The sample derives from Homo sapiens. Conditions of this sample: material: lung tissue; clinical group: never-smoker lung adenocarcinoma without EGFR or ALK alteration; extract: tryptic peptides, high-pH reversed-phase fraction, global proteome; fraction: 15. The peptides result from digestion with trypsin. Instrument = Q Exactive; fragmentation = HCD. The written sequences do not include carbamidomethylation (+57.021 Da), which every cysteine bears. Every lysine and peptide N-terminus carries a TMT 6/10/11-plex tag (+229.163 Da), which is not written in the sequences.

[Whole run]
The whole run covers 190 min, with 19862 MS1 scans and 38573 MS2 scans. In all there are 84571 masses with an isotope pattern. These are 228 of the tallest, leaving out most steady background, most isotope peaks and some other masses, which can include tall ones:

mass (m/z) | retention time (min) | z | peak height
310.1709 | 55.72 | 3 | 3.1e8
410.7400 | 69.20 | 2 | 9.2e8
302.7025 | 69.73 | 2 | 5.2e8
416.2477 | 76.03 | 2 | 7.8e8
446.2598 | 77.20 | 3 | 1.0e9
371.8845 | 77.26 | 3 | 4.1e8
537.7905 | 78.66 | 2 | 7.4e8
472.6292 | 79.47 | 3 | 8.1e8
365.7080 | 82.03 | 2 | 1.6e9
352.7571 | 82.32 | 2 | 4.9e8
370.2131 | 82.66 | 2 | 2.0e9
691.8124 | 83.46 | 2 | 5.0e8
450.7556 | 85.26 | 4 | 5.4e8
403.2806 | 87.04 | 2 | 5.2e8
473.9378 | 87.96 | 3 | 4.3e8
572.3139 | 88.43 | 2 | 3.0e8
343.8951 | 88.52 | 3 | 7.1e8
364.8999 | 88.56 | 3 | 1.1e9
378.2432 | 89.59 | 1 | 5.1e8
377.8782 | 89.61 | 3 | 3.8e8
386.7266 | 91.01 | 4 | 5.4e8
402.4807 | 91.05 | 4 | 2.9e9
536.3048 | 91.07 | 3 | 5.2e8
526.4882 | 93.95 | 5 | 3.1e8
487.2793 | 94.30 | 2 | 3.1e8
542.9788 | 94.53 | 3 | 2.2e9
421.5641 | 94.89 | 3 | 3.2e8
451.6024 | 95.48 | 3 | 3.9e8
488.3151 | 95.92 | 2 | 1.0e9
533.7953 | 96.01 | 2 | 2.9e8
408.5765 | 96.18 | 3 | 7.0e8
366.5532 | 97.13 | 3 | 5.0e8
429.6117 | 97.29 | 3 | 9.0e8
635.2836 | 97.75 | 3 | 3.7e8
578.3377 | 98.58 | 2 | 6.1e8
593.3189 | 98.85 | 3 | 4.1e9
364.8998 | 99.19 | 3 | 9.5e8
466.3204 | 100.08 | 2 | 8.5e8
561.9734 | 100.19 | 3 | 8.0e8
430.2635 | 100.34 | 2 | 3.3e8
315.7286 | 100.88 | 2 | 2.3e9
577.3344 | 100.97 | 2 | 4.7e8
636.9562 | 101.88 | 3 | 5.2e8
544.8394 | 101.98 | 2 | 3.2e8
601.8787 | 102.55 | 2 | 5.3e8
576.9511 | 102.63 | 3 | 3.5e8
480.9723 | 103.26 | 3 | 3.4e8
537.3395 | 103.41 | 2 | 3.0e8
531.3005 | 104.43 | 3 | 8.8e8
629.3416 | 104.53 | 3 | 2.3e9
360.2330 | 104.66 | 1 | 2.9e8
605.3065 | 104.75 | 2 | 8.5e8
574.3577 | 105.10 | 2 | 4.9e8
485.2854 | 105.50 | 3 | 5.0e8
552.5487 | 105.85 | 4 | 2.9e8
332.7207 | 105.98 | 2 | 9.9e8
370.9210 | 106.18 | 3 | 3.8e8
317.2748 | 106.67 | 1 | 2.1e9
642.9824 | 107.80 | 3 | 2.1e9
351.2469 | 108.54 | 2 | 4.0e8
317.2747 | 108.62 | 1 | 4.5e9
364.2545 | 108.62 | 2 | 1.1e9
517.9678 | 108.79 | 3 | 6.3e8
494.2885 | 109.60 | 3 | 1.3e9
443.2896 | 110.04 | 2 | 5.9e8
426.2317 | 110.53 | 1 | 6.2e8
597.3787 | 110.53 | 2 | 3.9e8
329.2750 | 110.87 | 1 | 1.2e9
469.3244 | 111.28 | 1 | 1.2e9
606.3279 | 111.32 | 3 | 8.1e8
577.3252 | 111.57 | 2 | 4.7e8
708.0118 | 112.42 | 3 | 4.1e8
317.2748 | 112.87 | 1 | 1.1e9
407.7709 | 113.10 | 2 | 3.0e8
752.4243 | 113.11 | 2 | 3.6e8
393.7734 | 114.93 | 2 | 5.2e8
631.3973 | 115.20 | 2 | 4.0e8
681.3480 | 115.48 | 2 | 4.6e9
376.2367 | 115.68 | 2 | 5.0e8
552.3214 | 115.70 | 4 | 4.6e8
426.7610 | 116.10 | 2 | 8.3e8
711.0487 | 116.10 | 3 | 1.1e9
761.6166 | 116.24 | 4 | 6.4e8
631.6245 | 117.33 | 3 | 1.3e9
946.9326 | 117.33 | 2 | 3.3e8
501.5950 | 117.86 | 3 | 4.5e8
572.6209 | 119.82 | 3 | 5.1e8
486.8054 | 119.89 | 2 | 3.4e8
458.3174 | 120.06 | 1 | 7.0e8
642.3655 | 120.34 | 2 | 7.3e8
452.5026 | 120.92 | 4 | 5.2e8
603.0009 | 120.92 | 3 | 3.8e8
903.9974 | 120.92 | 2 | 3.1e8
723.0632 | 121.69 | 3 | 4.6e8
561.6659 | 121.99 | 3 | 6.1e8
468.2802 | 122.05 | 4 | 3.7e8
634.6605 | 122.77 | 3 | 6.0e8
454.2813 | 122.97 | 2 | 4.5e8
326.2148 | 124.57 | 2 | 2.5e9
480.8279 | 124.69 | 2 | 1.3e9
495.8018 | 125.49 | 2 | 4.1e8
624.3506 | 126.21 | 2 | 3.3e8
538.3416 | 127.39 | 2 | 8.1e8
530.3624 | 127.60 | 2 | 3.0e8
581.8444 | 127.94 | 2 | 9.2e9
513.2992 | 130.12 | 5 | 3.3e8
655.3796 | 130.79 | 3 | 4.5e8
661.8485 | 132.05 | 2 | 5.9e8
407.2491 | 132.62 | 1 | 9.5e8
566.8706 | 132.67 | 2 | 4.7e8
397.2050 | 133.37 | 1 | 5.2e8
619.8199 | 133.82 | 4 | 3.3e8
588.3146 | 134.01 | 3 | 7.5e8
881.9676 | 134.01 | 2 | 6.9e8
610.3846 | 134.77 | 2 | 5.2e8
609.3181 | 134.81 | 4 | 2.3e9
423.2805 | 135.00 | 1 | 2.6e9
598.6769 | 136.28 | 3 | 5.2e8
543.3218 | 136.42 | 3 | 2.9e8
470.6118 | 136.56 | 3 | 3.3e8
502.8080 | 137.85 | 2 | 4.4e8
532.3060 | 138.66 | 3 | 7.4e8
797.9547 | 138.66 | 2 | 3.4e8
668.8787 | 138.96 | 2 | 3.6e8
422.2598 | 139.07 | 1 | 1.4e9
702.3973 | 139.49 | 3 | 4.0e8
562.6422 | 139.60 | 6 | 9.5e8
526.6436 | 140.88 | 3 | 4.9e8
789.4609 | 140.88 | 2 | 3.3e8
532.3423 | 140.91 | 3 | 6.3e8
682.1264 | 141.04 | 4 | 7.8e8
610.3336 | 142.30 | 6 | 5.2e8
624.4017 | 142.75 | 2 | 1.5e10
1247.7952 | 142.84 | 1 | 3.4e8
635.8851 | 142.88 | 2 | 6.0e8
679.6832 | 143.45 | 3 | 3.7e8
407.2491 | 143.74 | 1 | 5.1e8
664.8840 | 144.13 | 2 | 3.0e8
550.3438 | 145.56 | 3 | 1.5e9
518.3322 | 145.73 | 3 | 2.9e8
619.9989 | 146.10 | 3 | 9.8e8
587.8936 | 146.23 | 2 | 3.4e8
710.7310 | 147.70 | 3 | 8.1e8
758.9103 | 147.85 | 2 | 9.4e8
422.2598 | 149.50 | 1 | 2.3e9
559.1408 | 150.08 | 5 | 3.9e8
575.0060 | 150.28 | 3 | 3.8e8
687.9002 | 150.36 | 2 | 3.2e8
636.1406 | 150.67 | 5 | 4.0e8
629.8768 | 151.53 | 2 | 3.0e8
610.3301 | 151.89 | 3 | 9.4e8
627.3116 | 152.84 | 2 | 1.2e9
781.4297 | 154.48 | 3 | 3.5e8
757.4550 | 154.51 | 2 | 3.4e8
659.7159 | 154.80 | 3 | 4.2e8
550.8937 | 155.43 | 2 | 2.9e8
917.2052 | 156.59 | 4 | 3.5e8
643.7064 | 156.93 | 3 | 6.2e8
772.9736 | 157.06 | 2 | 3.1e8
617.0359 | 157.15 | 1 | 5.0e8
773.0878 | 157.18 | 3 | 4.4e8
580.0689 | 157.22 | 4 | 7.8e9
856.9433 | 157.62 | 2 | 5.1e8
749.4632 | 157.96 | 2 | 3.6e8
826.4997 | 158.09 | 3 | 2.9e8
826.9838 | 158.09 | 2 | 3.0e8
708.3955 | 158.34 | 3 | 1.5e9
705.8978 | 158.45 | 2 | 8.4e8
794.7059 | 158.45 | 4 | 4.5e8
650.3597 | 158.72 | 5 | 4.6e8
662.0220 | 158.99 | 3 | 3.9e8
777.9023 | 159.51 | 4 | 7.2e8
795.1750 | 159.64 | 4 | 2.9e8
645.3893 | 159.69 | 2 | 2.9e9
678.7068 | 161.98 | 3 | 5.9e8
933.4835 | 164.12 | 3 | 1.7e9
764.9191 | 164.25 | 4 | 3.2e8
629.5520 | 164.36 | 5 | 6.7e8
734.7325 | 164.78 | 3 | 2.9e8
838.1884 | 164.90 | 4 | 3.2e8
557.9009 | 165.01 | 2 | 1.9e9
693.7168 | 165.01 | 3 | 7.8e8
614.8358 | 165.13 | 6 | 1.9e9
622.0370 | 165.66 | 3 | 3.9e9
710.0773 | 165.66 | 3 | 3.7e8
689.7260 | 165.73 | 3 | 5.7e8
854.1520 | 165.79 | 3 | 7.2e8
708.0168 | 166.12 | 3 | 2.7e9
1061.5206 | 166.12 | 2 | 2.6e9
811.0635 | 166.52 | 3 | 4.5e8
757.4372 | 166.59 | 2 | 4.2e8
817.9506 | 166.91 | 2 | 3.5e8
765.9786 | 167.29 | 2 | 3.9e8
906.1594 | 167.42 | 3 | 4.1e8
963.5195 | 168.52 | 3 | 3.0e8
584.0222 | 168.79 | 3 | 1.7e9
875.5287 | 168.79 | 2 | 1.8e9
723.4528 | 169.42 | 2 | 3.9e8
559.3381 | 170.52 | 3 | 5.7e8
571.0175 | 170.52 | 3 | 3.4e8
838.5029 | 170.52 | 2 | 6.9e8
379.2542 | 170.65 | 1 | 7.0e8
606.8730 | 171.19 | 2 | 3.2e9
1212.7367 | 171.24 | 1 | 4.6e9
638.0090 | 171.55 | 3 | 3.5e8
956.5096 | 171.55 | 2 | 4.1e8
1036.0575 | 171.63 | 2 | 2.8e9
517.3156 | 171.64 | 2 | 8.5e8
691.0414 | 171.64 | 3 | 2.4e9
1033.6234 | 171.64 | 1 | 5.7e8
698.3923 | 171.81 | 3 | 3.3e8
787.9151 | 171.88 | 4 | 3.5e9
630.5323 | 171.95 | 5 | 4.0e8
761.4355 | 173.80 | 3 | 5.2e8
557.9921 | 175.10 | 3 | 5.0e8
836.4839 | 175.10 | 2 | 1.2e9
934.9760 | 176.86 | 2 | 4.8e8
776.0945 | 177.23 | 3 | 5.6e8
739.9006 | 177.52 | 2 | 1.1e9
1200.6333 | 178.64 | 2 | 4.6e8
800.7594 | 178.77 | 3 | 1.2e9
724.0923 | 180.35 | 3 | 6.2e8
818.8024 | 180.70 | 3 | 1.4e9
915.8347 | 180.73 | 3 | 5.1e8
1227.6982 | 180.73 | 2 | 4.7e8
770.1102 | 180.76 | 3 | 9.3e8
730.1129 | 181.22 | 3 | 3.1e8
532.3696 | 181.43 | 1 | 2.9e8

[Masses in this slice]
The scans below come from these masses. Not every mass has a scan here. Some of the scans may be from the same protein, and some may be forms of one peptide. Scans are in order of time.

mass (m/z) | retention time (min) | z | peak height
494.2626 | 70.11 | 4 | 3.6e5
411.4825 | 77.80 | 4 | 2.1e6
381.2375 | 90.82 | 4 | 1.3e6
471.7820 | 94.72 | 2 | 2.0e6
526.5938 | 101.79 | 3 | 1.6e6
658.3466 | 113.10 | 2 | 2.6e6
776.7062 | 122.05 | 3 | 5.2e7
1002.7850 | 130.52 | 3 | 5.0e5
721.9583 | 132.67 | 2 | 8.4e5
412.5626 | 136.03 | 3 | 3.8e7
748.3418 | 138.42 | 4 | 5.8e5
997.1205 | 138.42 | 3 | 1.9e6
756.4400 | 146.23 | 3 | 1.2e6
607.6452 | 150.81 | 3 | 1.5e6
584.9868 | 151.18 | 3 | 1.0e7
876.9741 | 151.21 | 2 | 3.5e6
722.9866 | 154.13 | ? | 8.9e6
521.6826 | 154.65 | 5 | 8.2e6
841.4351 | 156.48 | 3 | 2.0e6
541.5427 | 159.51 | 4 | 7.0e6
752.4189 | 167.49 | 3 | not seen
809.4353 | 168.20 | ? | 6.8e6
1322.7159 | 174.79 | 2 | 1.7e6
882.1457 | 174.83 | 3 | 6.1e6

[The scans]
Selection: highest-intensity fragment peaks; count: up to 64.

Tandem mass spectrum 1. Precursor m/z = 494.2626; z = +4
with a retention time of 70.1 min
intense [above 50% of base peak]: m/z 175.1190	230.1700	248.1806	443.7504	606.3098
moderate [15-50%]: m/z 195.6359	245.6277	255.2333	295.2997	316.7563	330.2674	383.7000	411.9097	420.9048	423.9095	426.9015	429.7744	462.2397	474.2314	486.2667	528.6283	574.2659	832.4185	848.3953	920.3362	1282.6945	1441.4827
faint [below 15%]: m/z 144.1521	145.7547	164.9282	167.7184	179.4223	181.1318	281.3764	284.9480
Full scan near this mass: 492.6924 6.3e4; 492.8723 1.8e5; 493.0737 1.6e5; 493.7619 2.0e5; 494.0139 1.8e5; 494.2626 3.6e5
Sequence: unassigned

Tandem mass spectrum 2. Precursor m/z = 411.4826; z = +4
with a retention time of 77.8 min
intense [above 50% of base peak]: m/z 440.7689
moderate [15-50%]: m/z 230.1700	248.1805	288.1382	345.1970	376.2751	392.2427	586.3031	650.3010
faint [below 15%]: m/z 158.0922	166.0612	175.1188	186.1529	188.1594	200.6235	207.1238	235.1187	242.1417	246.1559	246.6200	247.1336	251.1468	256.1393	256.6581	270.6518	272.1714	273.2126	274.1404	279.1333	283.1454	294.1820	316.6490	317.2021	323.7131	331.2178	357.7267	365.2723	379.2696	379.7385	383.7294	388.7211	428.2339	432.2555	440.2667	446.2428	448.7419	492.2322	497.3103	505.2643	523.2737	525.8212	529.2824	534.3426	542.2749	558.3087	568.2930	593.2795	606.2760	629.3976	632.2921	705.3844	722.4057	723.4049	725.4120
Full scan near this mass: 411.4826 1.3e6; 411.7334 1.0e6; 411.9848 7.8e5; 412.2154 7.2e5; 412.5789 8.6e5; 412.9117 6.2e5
Sequence: DM[+15.9949]TGLPHNRK - 99%
Peaks accounted for: 207.1238 int PH-CO; 230.1700 tag ion; 235.1187 int PH; 294.1820 y5(3+); 317.2021 a1; 323.7131 y3(2+); 345.1970 b1; 376.2751 y1; 383.7294 y4-NH3(2+); 392.2427 y4(2+); 428.2339 b2-CH4SO; 432.2555 y5-NH3(2+); 440.7689 y5(2+); 492.2322 b2; 497.3103 y6(2+); 505.2643 int PHNR; 525.8212 y7(2+); 529.2824 b3-CH4SO; 586.3031 b4-CH4SO; 593.2795 b3; 629.3976 y3-NH3; 632.2921 b4-H2O; 650.3010 b4

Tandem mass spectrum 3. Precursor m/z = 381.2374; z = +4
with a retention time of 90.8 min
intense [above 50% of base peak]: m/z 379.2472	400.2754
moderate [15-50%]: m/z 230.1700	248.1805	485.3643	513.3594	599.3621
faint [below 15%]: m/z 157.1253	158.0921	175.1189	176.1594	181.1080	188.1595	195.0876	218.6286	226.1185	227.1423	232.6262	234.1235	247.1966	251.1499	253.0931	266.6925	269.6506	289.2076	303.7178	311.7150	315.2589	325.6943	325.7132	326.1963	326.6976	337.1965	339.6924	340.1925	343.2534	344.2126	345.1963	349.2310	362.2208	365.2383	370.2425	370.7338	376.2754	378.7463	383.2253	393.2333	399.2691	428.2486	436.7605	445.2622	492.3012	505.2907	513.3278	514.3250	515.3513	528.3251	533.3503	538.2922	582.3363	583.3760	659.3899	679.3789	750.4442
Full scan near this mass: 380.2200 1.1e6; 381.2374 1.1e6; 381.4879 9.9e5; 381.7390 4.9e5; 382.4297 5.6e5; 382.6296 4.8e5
Sequence: IGLHDPQKR - 99%
Peaks accounted for: 158.0921 y1-NH3; 175.1189 y1; 226.1185 int PQ; 230.1700 tag ion; 251.1499 int LH; 253.0931 int HD; 266.6925 y2(2+); 315.2589 a1; 325.7132 b4(2+); 337.1965 y6(3+); 343.2534 b1; 370.7338 y4-NH3(2+); 379.2472 y4(2+); 383.2253 b5(2+); 400.2754 b2; 428.2486 y5-NH3(2+); 436.7605 y5(2+); 485.3643 a3; 505.2907 y6(2+); 513.3594 b3; 515.3513 y2-NH3; 583.3760 int PQK

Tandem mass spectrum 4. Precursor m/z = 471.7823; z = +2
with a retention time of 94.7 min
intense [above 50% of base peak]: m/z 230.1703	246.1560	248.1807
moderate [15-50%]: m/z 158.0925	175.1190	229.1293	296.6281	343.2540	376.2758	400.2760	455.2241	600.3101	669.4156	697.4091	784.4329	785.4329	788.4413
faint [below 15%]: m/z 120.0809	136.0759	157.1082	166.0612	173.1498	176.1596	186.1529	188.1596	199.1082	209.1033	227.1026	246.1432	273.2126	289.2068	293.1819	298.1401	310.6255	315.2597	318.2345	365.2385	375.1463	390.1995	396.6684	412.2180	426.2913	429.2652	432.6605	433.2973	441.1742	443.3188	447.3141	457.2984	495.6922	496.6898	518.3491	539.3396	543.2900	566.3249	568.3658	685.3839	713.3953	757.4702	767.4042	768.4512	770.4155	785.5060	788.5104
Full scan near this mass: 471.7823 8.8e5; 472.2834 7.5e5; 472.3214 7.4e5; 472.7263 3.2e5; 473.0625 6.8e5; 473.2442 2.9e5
Sequence: LGAPEAR - 85%
Peaks accounted for: 157.1082 y1-H2O; 158.0925 y1-NH3; 175.1190 y1; 229.1293 y2-NH3; 230.1703 tag ion; 246.1560 y2; 298.1401 int APE; 315.2597 a1; 343.2540 b1; 400.2760 b2; 443.3188 a3; 455.2241 y4-NH3; 543.2900 y5; 568.3658 b4; 600.3101 y6; 669.4156 a5; 697.4091 b5; 768.4512 b6

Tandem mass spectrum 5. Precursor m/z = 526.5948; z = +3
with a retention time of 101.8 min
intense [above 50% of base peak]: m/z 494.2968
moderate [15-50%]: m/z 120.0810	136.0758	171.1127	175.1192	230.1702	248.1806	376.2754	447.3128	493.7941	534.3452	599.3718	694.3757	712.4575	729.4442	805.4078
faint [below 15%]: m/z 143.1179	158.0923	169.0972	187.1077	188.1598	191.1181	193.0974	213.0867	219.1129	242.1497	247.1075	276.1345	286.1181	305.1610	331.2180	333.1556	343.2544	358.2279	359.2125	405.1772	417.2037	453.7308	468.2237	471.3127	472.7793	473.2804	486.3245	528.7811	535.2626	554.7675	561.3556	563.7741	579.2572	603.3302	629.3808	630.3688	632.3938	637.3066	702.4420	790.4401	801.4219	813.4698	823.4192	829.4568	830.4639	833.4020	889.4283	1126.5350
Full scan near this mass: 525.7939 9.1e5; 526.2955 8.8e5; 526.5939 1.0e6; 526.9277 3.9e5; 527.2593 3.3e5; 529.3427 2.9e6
Sequence: no reliable match

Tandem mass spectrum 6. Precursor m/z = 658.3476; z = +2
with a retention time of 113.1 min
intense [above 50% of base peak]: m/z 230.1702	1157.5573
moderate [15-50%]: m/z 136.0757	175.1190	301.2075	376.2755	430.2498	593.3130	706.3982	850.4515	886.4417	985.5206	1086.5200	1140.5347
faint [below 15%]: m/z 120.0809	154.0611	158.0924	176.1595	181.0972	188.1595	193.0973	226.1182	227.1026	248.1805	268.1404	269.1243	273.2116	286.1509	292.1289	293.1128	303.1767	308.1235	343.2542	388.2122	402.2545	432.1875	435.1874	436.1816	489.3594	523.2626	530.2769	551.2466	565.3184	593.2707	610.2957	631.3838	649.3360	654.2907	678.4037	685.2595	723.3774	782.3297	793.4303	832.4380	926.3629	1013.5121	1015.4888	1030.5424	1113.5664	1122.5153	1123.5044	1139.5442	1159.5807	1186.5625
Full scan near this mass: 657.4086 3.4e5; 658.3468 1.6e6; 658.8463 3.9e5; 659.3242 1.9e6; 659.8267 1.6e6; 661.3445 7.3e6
Sequence: AEYISGYQR - 99%
Peaks accounted for: 136.0757 imm(Y); 158.0924 y1-NH3; 175.1190 y1; 230.1702 tag ion; 273.2116 a1; 286.1509 y2-NH3; 292.1289 int YQ; 293.1128 int EY; 301.2075 b1; 303.1767 y2; 308.1235 int SGY; 402.2545 a2; 430.2498 b2; 436.1816 int SGYQ; 523.2626 y4; 565.3184 a3; 593.2707 y5-NH3; 593.3130 b3; 610.2957 y5; 649.3360 precursor-H2O(2+); 678.4037 a4; 706.3982 b4; 723.3774 y6; 793.4303 b5; 832.4380 b6-H2O; 850.4515 b6; 886.4417 y7; 985.5206 a7; 1013.5121 b7; 1015.4888 y8

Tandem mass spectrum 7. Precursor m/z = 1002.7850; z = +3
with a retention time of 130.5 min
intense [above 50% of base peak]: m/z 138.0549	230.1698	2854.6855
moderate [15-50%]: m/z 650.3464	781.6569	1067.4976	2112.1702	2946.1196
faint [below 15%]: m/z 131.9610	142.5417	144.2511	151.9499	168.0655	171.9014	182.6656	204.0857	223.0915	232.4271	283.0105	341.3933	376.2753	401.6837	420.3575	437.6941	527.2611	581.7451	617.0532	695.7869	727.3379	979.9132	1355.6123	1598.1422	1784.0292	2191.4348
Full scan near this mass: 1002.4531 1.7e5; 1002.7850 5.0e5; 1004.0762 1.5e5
Sequence: HCAEM[+15.9949]SSNNNFLTWSSNECNK picked at isotope +2 - 90%
Peaks accounted for: 230.1698 tag ion; 376.2753 y1; 437.6941 b5(2+); 527.2611 b2; 581.7451 b8(2+); 650.3464 y3; 695.7869 b10(2+); 727.3379 b4; 1067.4976 y7

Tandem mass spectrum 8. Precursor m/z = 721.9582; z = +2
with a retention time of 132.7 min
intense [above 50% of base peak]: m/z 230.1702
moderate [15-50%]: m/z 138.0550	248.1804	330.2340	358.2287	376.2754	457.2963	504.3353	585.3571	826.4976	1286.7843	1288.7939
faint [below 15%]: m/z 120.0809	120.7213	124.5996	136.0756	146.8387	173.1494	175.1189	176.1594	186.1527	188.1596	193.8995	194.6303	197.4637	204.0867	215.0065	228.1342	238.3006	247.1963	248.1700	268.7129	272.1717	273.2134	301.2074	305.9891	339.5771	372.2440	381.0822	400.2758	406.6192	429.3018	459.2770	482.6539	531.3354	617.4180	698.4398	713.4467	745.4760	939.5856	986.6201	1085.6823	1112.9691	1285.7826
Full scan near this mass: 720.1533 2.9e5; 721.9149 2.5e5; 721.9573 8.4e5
Sequence: QVQLQLQK - 99%
Peaks accounted for: 228.1342 int VQ; 230.1702 tag ion; 330.2340 a1; 358.2287 b1; 376.2754 y1; 429.3018 a2; 457.2963 b2; 504.3353 y2; 585.3571 b3; 617.4180 y3; 698.4398 b4; 713.4467 precursor-NH3(2+); 745.4760 y4; 826.4976 b5; 939.5856 b6; 986.6201 y6; 1085.6823 y7

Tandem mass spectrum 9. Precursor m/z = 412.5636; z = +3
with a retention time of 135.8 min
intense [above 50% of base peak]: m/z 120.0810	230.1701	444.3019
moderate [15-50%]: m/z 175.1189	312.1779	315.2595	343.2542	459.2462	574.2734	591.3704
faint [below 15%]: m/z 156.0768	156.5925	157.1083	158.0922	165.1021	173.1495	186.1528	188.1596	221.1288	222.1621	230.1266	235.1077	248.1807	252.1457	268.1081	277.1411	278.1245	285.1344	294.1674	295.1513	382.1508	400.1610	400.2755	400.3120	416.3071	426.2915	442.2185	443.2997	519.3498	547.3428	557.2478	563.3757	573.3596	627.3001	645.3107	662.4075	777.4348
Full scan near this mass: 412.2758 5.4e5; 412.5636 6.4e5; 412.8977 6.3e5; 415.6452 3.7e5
Sequence: ITFADFHR - 99%
Peaks accounted for: 120.0810 imm(F); 156.5925 y2(2+); 157.1083 y1-H2O; 158.0922 y1-NH3; 175.1189 y1; 230.1266 y3(2+); 230.1701 tag ion; 285.1344 int FH; 294.1674 y2-H2O; 295.1513 y2-NH3; 312.1779 y2; 315.2595 a1; 343.2542 b1; 400.1610 int DFH; 416.3071 a2; 426.2915 b2-H2O; 442.2185 y3-NH3; 444.3019 b2; 459.2462 y3; 557.2478 y4-NH3; 563.3757 a3; 573.3596 b3-H2O; 574.2734 y4; 591.3704 b3; 627.3001 y5-H2O; 645.3107 y5; 662.4075 b4; 777.4348 b5

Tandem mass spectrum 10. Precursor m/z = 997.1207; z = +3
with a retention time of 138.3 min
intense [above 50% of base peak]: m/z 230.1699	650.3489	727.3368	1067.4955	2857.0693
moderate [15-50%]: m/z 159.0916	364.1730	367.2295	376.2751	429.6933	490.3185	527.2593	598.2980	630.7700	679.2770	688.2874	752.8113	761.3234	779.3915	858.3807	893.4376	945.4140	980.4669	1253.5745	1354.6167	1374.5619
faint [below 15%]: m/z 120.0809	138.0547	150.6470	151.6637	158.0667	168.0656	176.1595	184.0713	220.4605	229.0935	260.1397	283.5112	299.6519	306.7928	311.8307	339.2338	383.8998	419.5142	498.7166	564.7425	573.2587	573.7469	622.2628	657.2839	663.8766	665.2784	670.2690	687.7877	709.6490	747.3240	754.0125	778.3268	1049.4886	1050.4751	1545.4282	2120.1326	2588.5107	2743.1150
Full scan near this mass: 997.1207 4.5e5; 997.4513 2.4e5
Sequence: HCAEMSSNNNFLTWSSNECNK picked at isotope +1 - 99%
Peaks accounted for: 120.0809 imm(F); 159.0916 imm(W); 229.0935 int NN; 230.1699 tag ion; 299.6519 b3(2+); 339.2338 a1; 364.1730 b4(2+); 367.2295 b1; 376.2751 y1; 429.6933 b5(2+); 490.3185 y2; 527.2593 b2; 564.7425 b8-H2O(2+); 573.7469 b8(2+); 598.2980 b3; 630.7700 b9(2+); 650.3489 y3; 679.2770 b10-NH3(2+); 687.7877 b10(2+); 688.2874 b10(2+) M+1; 727.3368 b4; 752.8113 b11-NH3(2+); 761.3234 b11(2+); 779.3915 y4; 858.3807 b5; 893.4376 y5; 945.4140 b6; 980.4669 y6; 1049.4886 y7-H2O; 1050.4751 y7-NH3; 1067.4955 y7; 1253.5745 y8; 1354.6167 y9; 1374.5619 b10

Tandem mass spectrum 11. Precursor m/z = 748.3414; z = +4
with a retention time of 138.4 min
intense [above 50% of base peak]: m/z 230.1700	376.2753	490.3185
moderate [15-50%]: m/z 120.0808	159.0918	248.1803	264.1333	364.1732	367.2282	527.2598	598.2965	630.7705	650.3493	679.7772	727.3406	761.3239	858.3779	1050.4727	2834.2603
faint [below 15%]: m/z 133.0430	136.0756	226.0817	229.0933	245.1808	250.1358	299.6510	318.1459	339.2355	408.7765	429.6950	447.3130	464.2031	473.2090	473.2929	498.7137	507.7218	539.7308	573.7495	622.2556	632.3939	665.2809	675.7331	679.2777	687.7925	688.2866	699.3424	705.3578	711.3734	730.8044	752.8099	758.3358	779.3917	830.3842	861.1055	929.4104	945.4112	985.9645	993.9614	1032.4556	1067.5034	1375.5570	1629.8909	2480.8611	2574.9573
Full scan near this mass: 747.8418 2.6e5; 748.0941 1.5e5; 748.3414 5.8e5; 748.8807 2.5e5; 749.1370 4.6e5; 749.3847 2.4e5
Sequence: HCAEMSSNNNFLTWSSNECNK picked at isotope +2 - 98%
Peaks accounted for: 120.0808 imm(F); 133.0430 imm(C(cam)); 159.0918 imm(W); 229.0933 int NN; 230.1700 tag ion; 264.1333 b2(2+); 299.6510 b3(2+); 339.2355 a1; 364.1732 b4(2+); 367.2282 b1; 376.2753 y1; 429.6950 b5(2+); 464.2031 b6-H2O(2+); 473.2090 b6(2+); 473.2929 y2-NH3; 490.3185 y2; 507.7218 b7-H2O(2+); 527.2598 b2; 573.7495 b8(2+); 598.2965 b3; 622.2556 b9-NH3(2+); 630.7705 b9(2+); 650.3493 y3; 679.2777 b10-NH3(2+); 679.7772 b10-NH3(2+) M+1; 687.7925 b10(2+); 699.3424 a4; 727.3406 b4; 752.8099 b11-NH3(2+); 761.3239 b11(2+); 779.3917 y4; 830.3842 a5; 858.3779 b5; 945.4112 b6; 1050.4727 y7-NH3; 1067.5034 y7

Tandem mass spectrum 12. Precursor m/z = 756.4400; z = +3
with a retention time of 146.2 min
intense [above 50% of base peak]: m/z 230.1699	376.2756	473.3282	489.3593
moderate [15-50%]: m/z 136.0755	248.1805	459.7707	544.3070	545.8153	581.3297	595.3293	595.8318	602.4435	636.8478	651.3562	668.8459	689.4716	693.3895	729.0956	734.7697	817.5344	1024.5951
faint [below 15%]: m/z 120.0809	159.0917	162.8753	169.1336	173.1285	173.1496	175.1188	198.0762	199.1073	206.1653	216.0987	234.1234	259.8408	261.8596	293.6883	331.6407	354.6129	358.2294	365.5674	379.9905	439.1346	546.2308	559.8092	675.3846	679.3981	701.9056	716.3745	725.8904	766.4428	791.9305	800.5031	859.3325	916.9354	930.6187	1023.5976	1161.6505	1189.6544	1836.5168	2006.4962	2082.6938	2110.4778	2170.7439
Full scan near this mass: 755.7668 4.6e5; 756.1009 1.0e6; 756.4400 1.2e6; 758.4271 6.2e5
Sequence: unidentified

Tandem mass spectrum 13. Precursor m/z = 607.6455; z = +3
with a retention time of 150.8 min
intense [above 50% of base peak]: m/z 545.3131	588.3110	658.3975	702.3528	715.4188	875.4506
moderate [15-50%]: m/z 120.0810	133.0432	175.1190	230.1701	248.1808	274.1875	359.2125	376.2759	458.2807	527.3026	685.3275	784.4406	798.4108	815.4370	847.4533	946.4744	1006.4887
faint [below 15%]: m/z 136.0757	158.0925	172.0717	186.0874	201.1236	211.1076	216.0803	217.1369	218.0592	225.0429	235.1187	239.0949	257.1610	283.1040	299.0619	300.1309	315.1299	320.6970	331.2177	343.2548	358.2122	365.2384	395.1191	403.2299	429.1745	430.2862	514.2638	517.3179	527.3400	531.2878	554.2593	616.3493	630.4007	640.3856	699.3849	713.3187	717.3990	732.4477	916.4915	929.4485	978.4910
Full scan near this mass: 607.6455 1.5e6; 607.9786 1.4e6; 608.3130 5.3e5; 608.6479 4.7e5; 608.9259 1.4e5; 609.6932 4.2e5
Sequence: EVSLGCMLNGQEVR - 99%
Peaks accounted for: 133.0432 imm(C(cam)); 158.0925 y1-NH3; 172.0717 int NG; 175.1190 y1; 186.0874 int GQ; 201.1236 int SL; 218.0592 int GC; 230.1701 tag ion; 257.1610 y2-NH3; 274.1875 y2; 300.1309 int NGQ; 315.1299 int GQE; 331.2177 a1; 359.2125 b1; 403.2299 y3; 429.1745 int NGQE; 430.2862 a2; 458.2807 b2; 514.2638 y4-NH3; 517.3179 a3; 527.3026 b3-H2O; 531.2878 y4; 545.3131 b3; 588.3110 y5; 630.4007 a4; 640.3856 b4-H2O; 658.3975 b4; 685.3275 y6-NH3; 702.3528 y6; 715.4188 b5; 798.4108 y7-NH3; 815.4370 y7; 847.4533 a6; 875.4506 b6; 929.4485 y8-NH3; 946.4744 y8; 978.4910 a7; 1006.4887 b7

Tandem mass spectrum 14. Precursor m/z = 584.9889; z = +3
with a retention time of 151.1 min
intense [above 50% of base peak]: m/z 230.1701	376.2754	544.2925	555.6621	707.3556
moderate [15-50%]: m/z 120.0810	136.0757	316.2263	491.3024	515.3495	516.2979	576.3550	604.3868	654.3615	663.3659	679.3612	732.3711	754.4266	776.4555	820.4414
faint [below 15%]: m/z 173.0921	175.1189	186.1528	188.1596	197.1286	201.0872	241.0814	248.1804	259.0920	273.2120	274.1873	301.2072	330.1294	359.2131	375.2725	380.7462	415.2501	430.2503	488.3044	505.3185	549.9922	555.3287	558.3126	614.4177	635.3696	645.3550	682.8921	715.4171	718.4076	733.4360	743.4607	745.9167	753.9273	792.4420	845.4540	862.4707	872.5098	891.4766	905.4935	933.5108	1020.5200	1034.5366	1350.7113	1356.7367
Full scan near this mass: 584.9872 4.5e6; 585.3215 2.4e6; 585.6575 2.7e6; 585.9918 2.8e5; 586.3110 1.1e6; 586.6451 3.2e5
Sequence: EANYIAEELDK - 90%
Peaks accounted for: 136.0757 imm(Y); 173.0921 int AE-CO; 201.0872 int AE; 230.1701 tag ion; 241.0814 int EE-H2O; 259.0920 int EE; 330.1294 int AEE; 359.2131 b1; 376.2754 y1; 430.2503 b2; 491.3024 y2; 516.2979 a3; 544.2925 b3; 604.3868 y3; 679.3612 a4; 707.3556 b4; 715.4171 y4-H2O; 733.4360 y4; 792.4420 a5; 820.4414 b5; 862.4707 y5; 891.4766 b6; 933.5108 y6; 1020.5200 b7

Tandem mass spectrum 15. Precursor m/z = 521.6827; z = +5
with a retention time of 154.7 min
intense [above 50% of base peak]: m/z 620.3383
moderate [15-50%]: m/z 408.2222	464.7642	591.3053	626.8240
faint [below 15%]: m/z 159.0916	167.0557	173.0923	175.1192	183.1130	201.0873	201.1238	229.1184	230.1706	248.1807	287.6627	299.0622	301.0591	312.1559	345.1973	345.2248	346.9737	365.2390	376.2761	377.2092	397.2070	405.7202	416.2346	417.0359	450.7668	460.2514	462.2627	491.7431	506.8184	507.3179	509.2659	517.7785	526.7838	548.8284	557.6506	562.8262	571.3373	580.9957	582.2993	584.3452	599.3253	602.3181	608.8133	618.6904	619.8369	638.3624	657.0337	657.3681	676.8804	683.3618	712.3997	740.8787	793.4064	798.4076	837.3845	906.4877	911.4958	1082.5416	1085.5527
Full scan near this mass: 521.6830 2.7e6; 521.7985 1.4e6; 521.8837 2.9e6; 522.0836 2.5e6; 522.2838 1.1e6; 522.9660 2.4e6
Sequence: DAWGRLPVDLAEELGHRDVAR - 99%
Peaks accounted for: 159.0916 imm(W); 173.0923 int AE-CO; 175.1192 y1; 201.0873 int AE; 201.1238 int DL-CO; 229.1184 int DL; 230.1706 tag ion; 312.1559 int PVD; 345.1973 b1; 345.2248 y3; 377.2092 y6(2+); 397.2070 y7-NH3(2+); 405.7202 y7(2+); 408.2222 b5(2+); 416.2346 b2; 460.2514 y4; 462.2627 y8(2+); 464.7642 b6(2+); 517.7785 y9-H2O(2+); 526.7838 y9(2+); 562.8262 b8(2+); 582.2993 y10-H2O(2+); 591.3053 y10(2+); 599.3253 y5-NH3; 602.3181 b3; 620.3383 b9(2+); 626.8240 y11(2+); 676.8804 b10(2+); 683.3618 y12(2+); 712.3997 b11(2+); 740.8787 y13(2+); 793.4064 y7-NH3; 798.4076 b5-NH3; 906.4877 y8-NH3; 911.4958 b6-NH3

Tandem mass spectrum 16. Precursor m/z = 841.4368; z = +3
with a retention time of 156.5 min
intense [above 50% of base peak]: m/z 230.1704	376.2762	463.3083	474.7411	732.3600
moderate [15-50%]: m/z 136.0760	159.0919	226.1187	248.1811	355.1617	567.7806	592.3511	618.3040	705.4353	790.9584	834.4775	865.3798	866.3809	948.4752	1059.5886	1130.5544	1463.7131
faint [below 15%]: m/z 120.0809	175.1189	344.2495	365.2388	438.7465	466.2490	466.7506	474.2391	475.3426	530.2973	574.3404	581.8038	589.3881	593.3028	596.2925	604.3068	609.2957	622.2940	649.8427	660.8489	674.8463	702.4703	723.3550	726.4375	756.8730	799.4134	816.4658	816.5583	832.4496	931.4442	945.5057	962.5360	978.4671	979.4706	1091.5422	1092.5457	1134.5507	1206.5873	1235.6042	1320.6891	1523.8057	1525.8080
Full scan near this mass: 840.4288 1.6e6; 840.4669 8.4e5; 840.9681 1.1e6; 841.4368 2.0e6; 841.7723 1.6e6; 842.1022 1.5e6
Sequence: RWSSSDWTLDPQELESK - 99%
Peaks accounted for: 159.0919 imm(W); 226.1187 int PQ; 230.1704 tag ion; 355.1617 int PQE; 376.2762 y1; 463.3083 y2; 474.7411 b6(2+); 530.2973 y7(2+); 567.7806 b7(2+); 574.3404 y3-H2O; 592.3511 y3; 609.2957 b8-H2O(2+); 618.3040 b8(2+); 674.8463 b9(2+); 705.4353 y4; 723.3550 b10-H2O(2+); 732.3600 b10(2+); 816.4658 y5-H2O; 834.4775 y5; 931.4442 b6-NH3; 945.5057 y6-NH3; 948.4752 b6; 962.5360 y6; 1059.5886 y7; 1134.5507 b7; 1235.6042 b8; 1463.7131 b10

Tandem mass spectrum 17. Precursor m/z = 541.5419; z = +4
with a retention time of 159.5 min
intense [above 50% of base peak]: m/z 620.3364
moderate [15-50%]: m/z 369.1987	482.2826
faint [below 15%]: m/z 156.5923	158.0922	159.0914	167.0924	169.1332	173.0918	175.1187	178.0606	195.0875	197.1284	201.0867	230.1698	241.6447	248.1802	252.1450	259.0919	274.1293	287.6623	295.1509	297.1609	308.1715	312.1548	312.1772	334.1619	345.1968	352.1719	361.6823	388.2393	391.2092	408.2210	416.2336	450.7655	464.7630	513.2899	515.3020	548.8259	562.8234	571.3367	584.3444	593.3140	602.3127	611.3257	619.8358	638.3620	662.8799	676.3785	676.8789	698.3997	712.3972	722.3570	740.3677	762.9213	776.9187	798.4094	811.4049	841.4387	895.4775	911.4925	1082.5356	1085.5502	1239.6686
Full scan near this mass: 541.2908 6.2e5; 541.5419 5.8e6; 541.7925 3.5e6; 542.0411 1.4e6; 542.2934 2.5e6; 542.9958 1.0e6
Relative to scan 15, the neutral mass is about 441.24 Da lighter. The peaks in common include scan 15's b3, b5(2+), b6(2+), b8(2+), b9(2+), b10(2+), b11(2+) and y1. Shifted by that mass, divided by the ion's charge: that scan's y6(2+) to 156.5923 (y2(2+) here), y8(2+) to 241.6447 (y4(2+) here).
Sequence: DAWGRLPVDLAEELGHR - 99%
Peaks accounted for: 156.5923 y2(2+); 158.0922 y1-NH3; 159.0914 imm(W); 167.0924 int GH-CO; 169.1332 int PV-CO; 173.0918 int AE-CO; 175.1187 y1; 195.0875 int GH; 197.1284 int PV; 201.0867 int AE; 230.1698 tag ion; 241.6447 y4(2+); 259.0919 int EE; 295.1509 y2-NH3; 297.1609 y5-H2O(2+); 308.1715 int LGH; 312.1548 int PVD; 312.1772 y2; 345.1968 b1; 352.1719 y3-NH3; 361.6823 y6-H2O(2+); 369.1987 y3; 388.2393 a2; 408.2210 b5(2+); 416.2336 b2; 464.7630 b6(2+); 482.2826 y4; 513.2899 b7(2+); 562.8234 b8(2+); 593.3140 y5-H2O; 602.3127 b3; 611.3257 y5; 620.3364 b9(2+); 676.8789 b10(2+); 712.3972 b11(2+); 722.3570 y6-H2O; 740.3677 y6; 776.9187 b12(2+); 798.4094 b5-NH3; 811.4049 y7; 841.4387 b13(2+); 911.4925 b6-NH3; 1239.6686 b9

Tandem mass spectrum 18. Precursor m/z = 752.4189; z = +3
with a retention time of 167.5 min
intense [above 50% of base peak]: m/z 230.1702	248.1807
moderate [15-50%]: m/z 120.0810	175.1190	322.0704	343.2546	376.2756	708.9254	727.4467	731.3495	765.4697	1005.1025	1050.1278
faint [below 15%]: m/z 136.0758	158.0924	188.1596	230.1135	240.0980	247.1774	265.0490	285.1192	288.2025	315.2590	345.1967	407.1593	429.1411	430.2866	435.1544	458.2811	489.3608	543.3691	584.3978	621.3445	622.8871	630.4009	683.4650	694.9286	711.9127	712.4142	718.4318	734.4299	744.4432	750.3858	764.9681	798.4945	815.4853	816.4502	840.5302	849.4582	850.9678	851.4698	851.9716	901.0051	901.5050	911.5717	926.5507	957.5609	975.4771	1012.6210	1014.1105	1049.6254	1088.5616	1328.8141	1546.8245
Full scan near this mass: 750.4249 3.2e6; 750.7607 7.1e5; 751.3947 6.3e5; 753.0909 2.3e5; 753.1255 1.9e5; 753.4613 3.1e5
Sequence: IIGAVDQIQLTQ[+0.9840]AQLEER - 45% or IIGAVDQIQLTQAQ[+0.9840]LEER - 45%
Positional isomers that this scan does not fully resolve.
Peaks accounted for, taking the likeliest candidate: 158.0924 y1-NH3; 175.1190 y1; 230.1702 tag ion; 315.2590 a1; 343.2546 b1; 584.3978 b4; 683.4650 b5; 798.4945 b6; 926.5507 b7; 975.4771 y8; 1088.5616 y9

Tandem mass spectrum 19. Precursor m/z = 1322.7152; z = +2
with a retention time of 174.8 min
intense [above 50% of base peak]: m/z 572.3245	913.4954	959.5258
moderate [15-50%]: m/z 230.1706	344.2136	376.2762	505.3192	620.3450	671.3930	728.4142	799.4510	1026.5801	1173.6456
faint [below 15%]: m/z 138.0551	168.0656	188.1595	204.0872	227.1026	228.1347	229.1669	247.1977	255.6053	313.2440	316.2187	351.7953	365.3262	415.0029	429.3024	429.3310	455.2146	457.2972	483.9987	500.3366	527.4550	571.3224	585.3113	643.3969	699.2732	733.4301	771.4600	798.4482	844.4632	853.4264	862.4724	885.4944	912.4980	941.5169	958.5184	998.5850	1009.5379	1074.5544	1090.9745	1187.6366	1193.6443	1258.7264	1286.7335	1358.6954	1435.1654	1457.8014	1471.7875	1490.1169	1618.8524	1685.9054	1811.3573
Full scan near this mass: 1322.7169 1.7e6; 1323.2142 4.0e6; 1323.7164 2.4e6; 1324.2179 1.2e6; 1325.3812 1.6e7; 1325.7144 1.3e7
Sequence: NLDVGANIFIGNLDPEIDEK - 99%
Peaks accounted for: 227.1026 int PE; 228.1347 int NI; 230.1706 tag ion; 316.2187 a1; 344.2136 b1; 376.2762 y1; 429.3024 a2; 455.2146 int LDPE; 457.2972 b2; 505.3192 y2; 572.3245 b3; 620.3450 y3; 643.3969 a4; 671.3930 b4; 728.4142 b5; 733.4301 y4; 771.4600 a6; 799.4510 b6; 844.4632 y5-H2O; 862.4724 y5; 885.4944 a7; 913.4954 b7; 941.5169 y6-H2O; 959.5258 y6; 998.5850 a8; 1026.5801 b8; 1074.5544 y7; 1173.6456 b9; 1187.6366 y8; 1286.7335 b10; 1358.6954 y10; 1457.8014 b12; 1471.7875 y11; 1618.8524 y12; 1685.9054 b14

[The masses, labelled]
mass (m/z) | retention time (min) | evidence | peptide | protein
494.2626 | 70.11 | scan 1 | unknown | -
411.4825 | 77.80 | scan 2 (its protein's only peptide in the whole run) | DM[+15.9949]TGLPHNRK | AGFG1 (rests on one peptide)
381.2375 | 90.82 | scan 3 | IGLHDPQKR | REG4
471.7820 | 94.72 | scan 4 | LGAPEAR | KIF13B
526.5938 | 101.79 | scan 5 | unknown | -
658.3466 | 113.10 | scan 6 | AEYISGYQR | REG4
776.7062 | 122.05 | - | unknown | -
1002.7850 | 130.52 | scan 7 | HCAEM[+15.9949]SSNNNFLTWSSNECNK picked at isotope +2 | REG4
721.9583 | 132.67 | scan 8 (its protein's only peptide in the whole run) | QVQLQLQK | CIZ1 (rests on one peptide)
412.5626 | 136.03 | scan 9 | ITFADFHR | LPCAT1
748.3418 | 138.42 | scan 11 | HCAEMSSNNNFLTWSSNECNK picked at isotope +2 | REG4
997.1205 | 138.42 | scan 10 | HCAEMSSNNNFLTWSSNECNK picked at isotope +1 | REG4
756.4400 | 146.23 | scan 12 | unknown | -
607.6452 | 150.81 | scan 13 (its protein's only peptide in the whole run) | EVSLGCMLNGQEVR | SNTB2 (rests on one peptide)
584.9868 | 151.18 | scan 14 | EANYIAEELDK | KIF13B
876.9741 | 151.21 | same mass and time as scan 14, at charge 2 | EANYIAEELDK | KIF13B
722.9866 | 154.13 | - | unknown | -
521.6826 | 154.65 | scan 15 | DAWGRLPVDLAEELGHRDVAR | CDKN2A
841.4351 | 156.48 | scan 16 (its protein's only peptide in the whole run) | RWSSSDWTLDPQELESK | KYAT3 (rests on one peptide)
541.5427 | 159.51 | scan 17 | DAWGRLPVDLAEELGHR | CDKN2A
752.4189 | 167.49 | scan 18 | IIGAVDQIQLTQ[+0.9840]AQLEER (site uncertain) | CAVIN1
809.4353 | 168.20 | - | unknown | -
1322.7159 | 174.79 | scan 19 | NLDVGANIFIGNLDPEIDEK | SF3B4
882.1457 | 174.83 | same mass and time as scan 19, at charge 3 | NLDVGANIFIGNLDPEIDEK | SF3B4

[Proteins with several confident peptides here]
- Scans 3, 6, 7, 10 and 11: 3 peptides of Regenerating islet-derived protein 4 (REG4, Q9BYZ8). These scans cover residues 80-88, 94-102 and 128-148 of its 158 residues.
- Scans 4 and 14: 2 peptides of Kinesin-like protein KIF13B (KIF13B, Q9NQT8). These scans cover residues 699-709 and 1783-1789 of its 1826 residues.
- Scans 15 and 17: 2 peptides of Cyclin-dependent kinase inhibitor 2A (CDKN2A, P42771). These scans cover residues 108-128 of its 156 residues.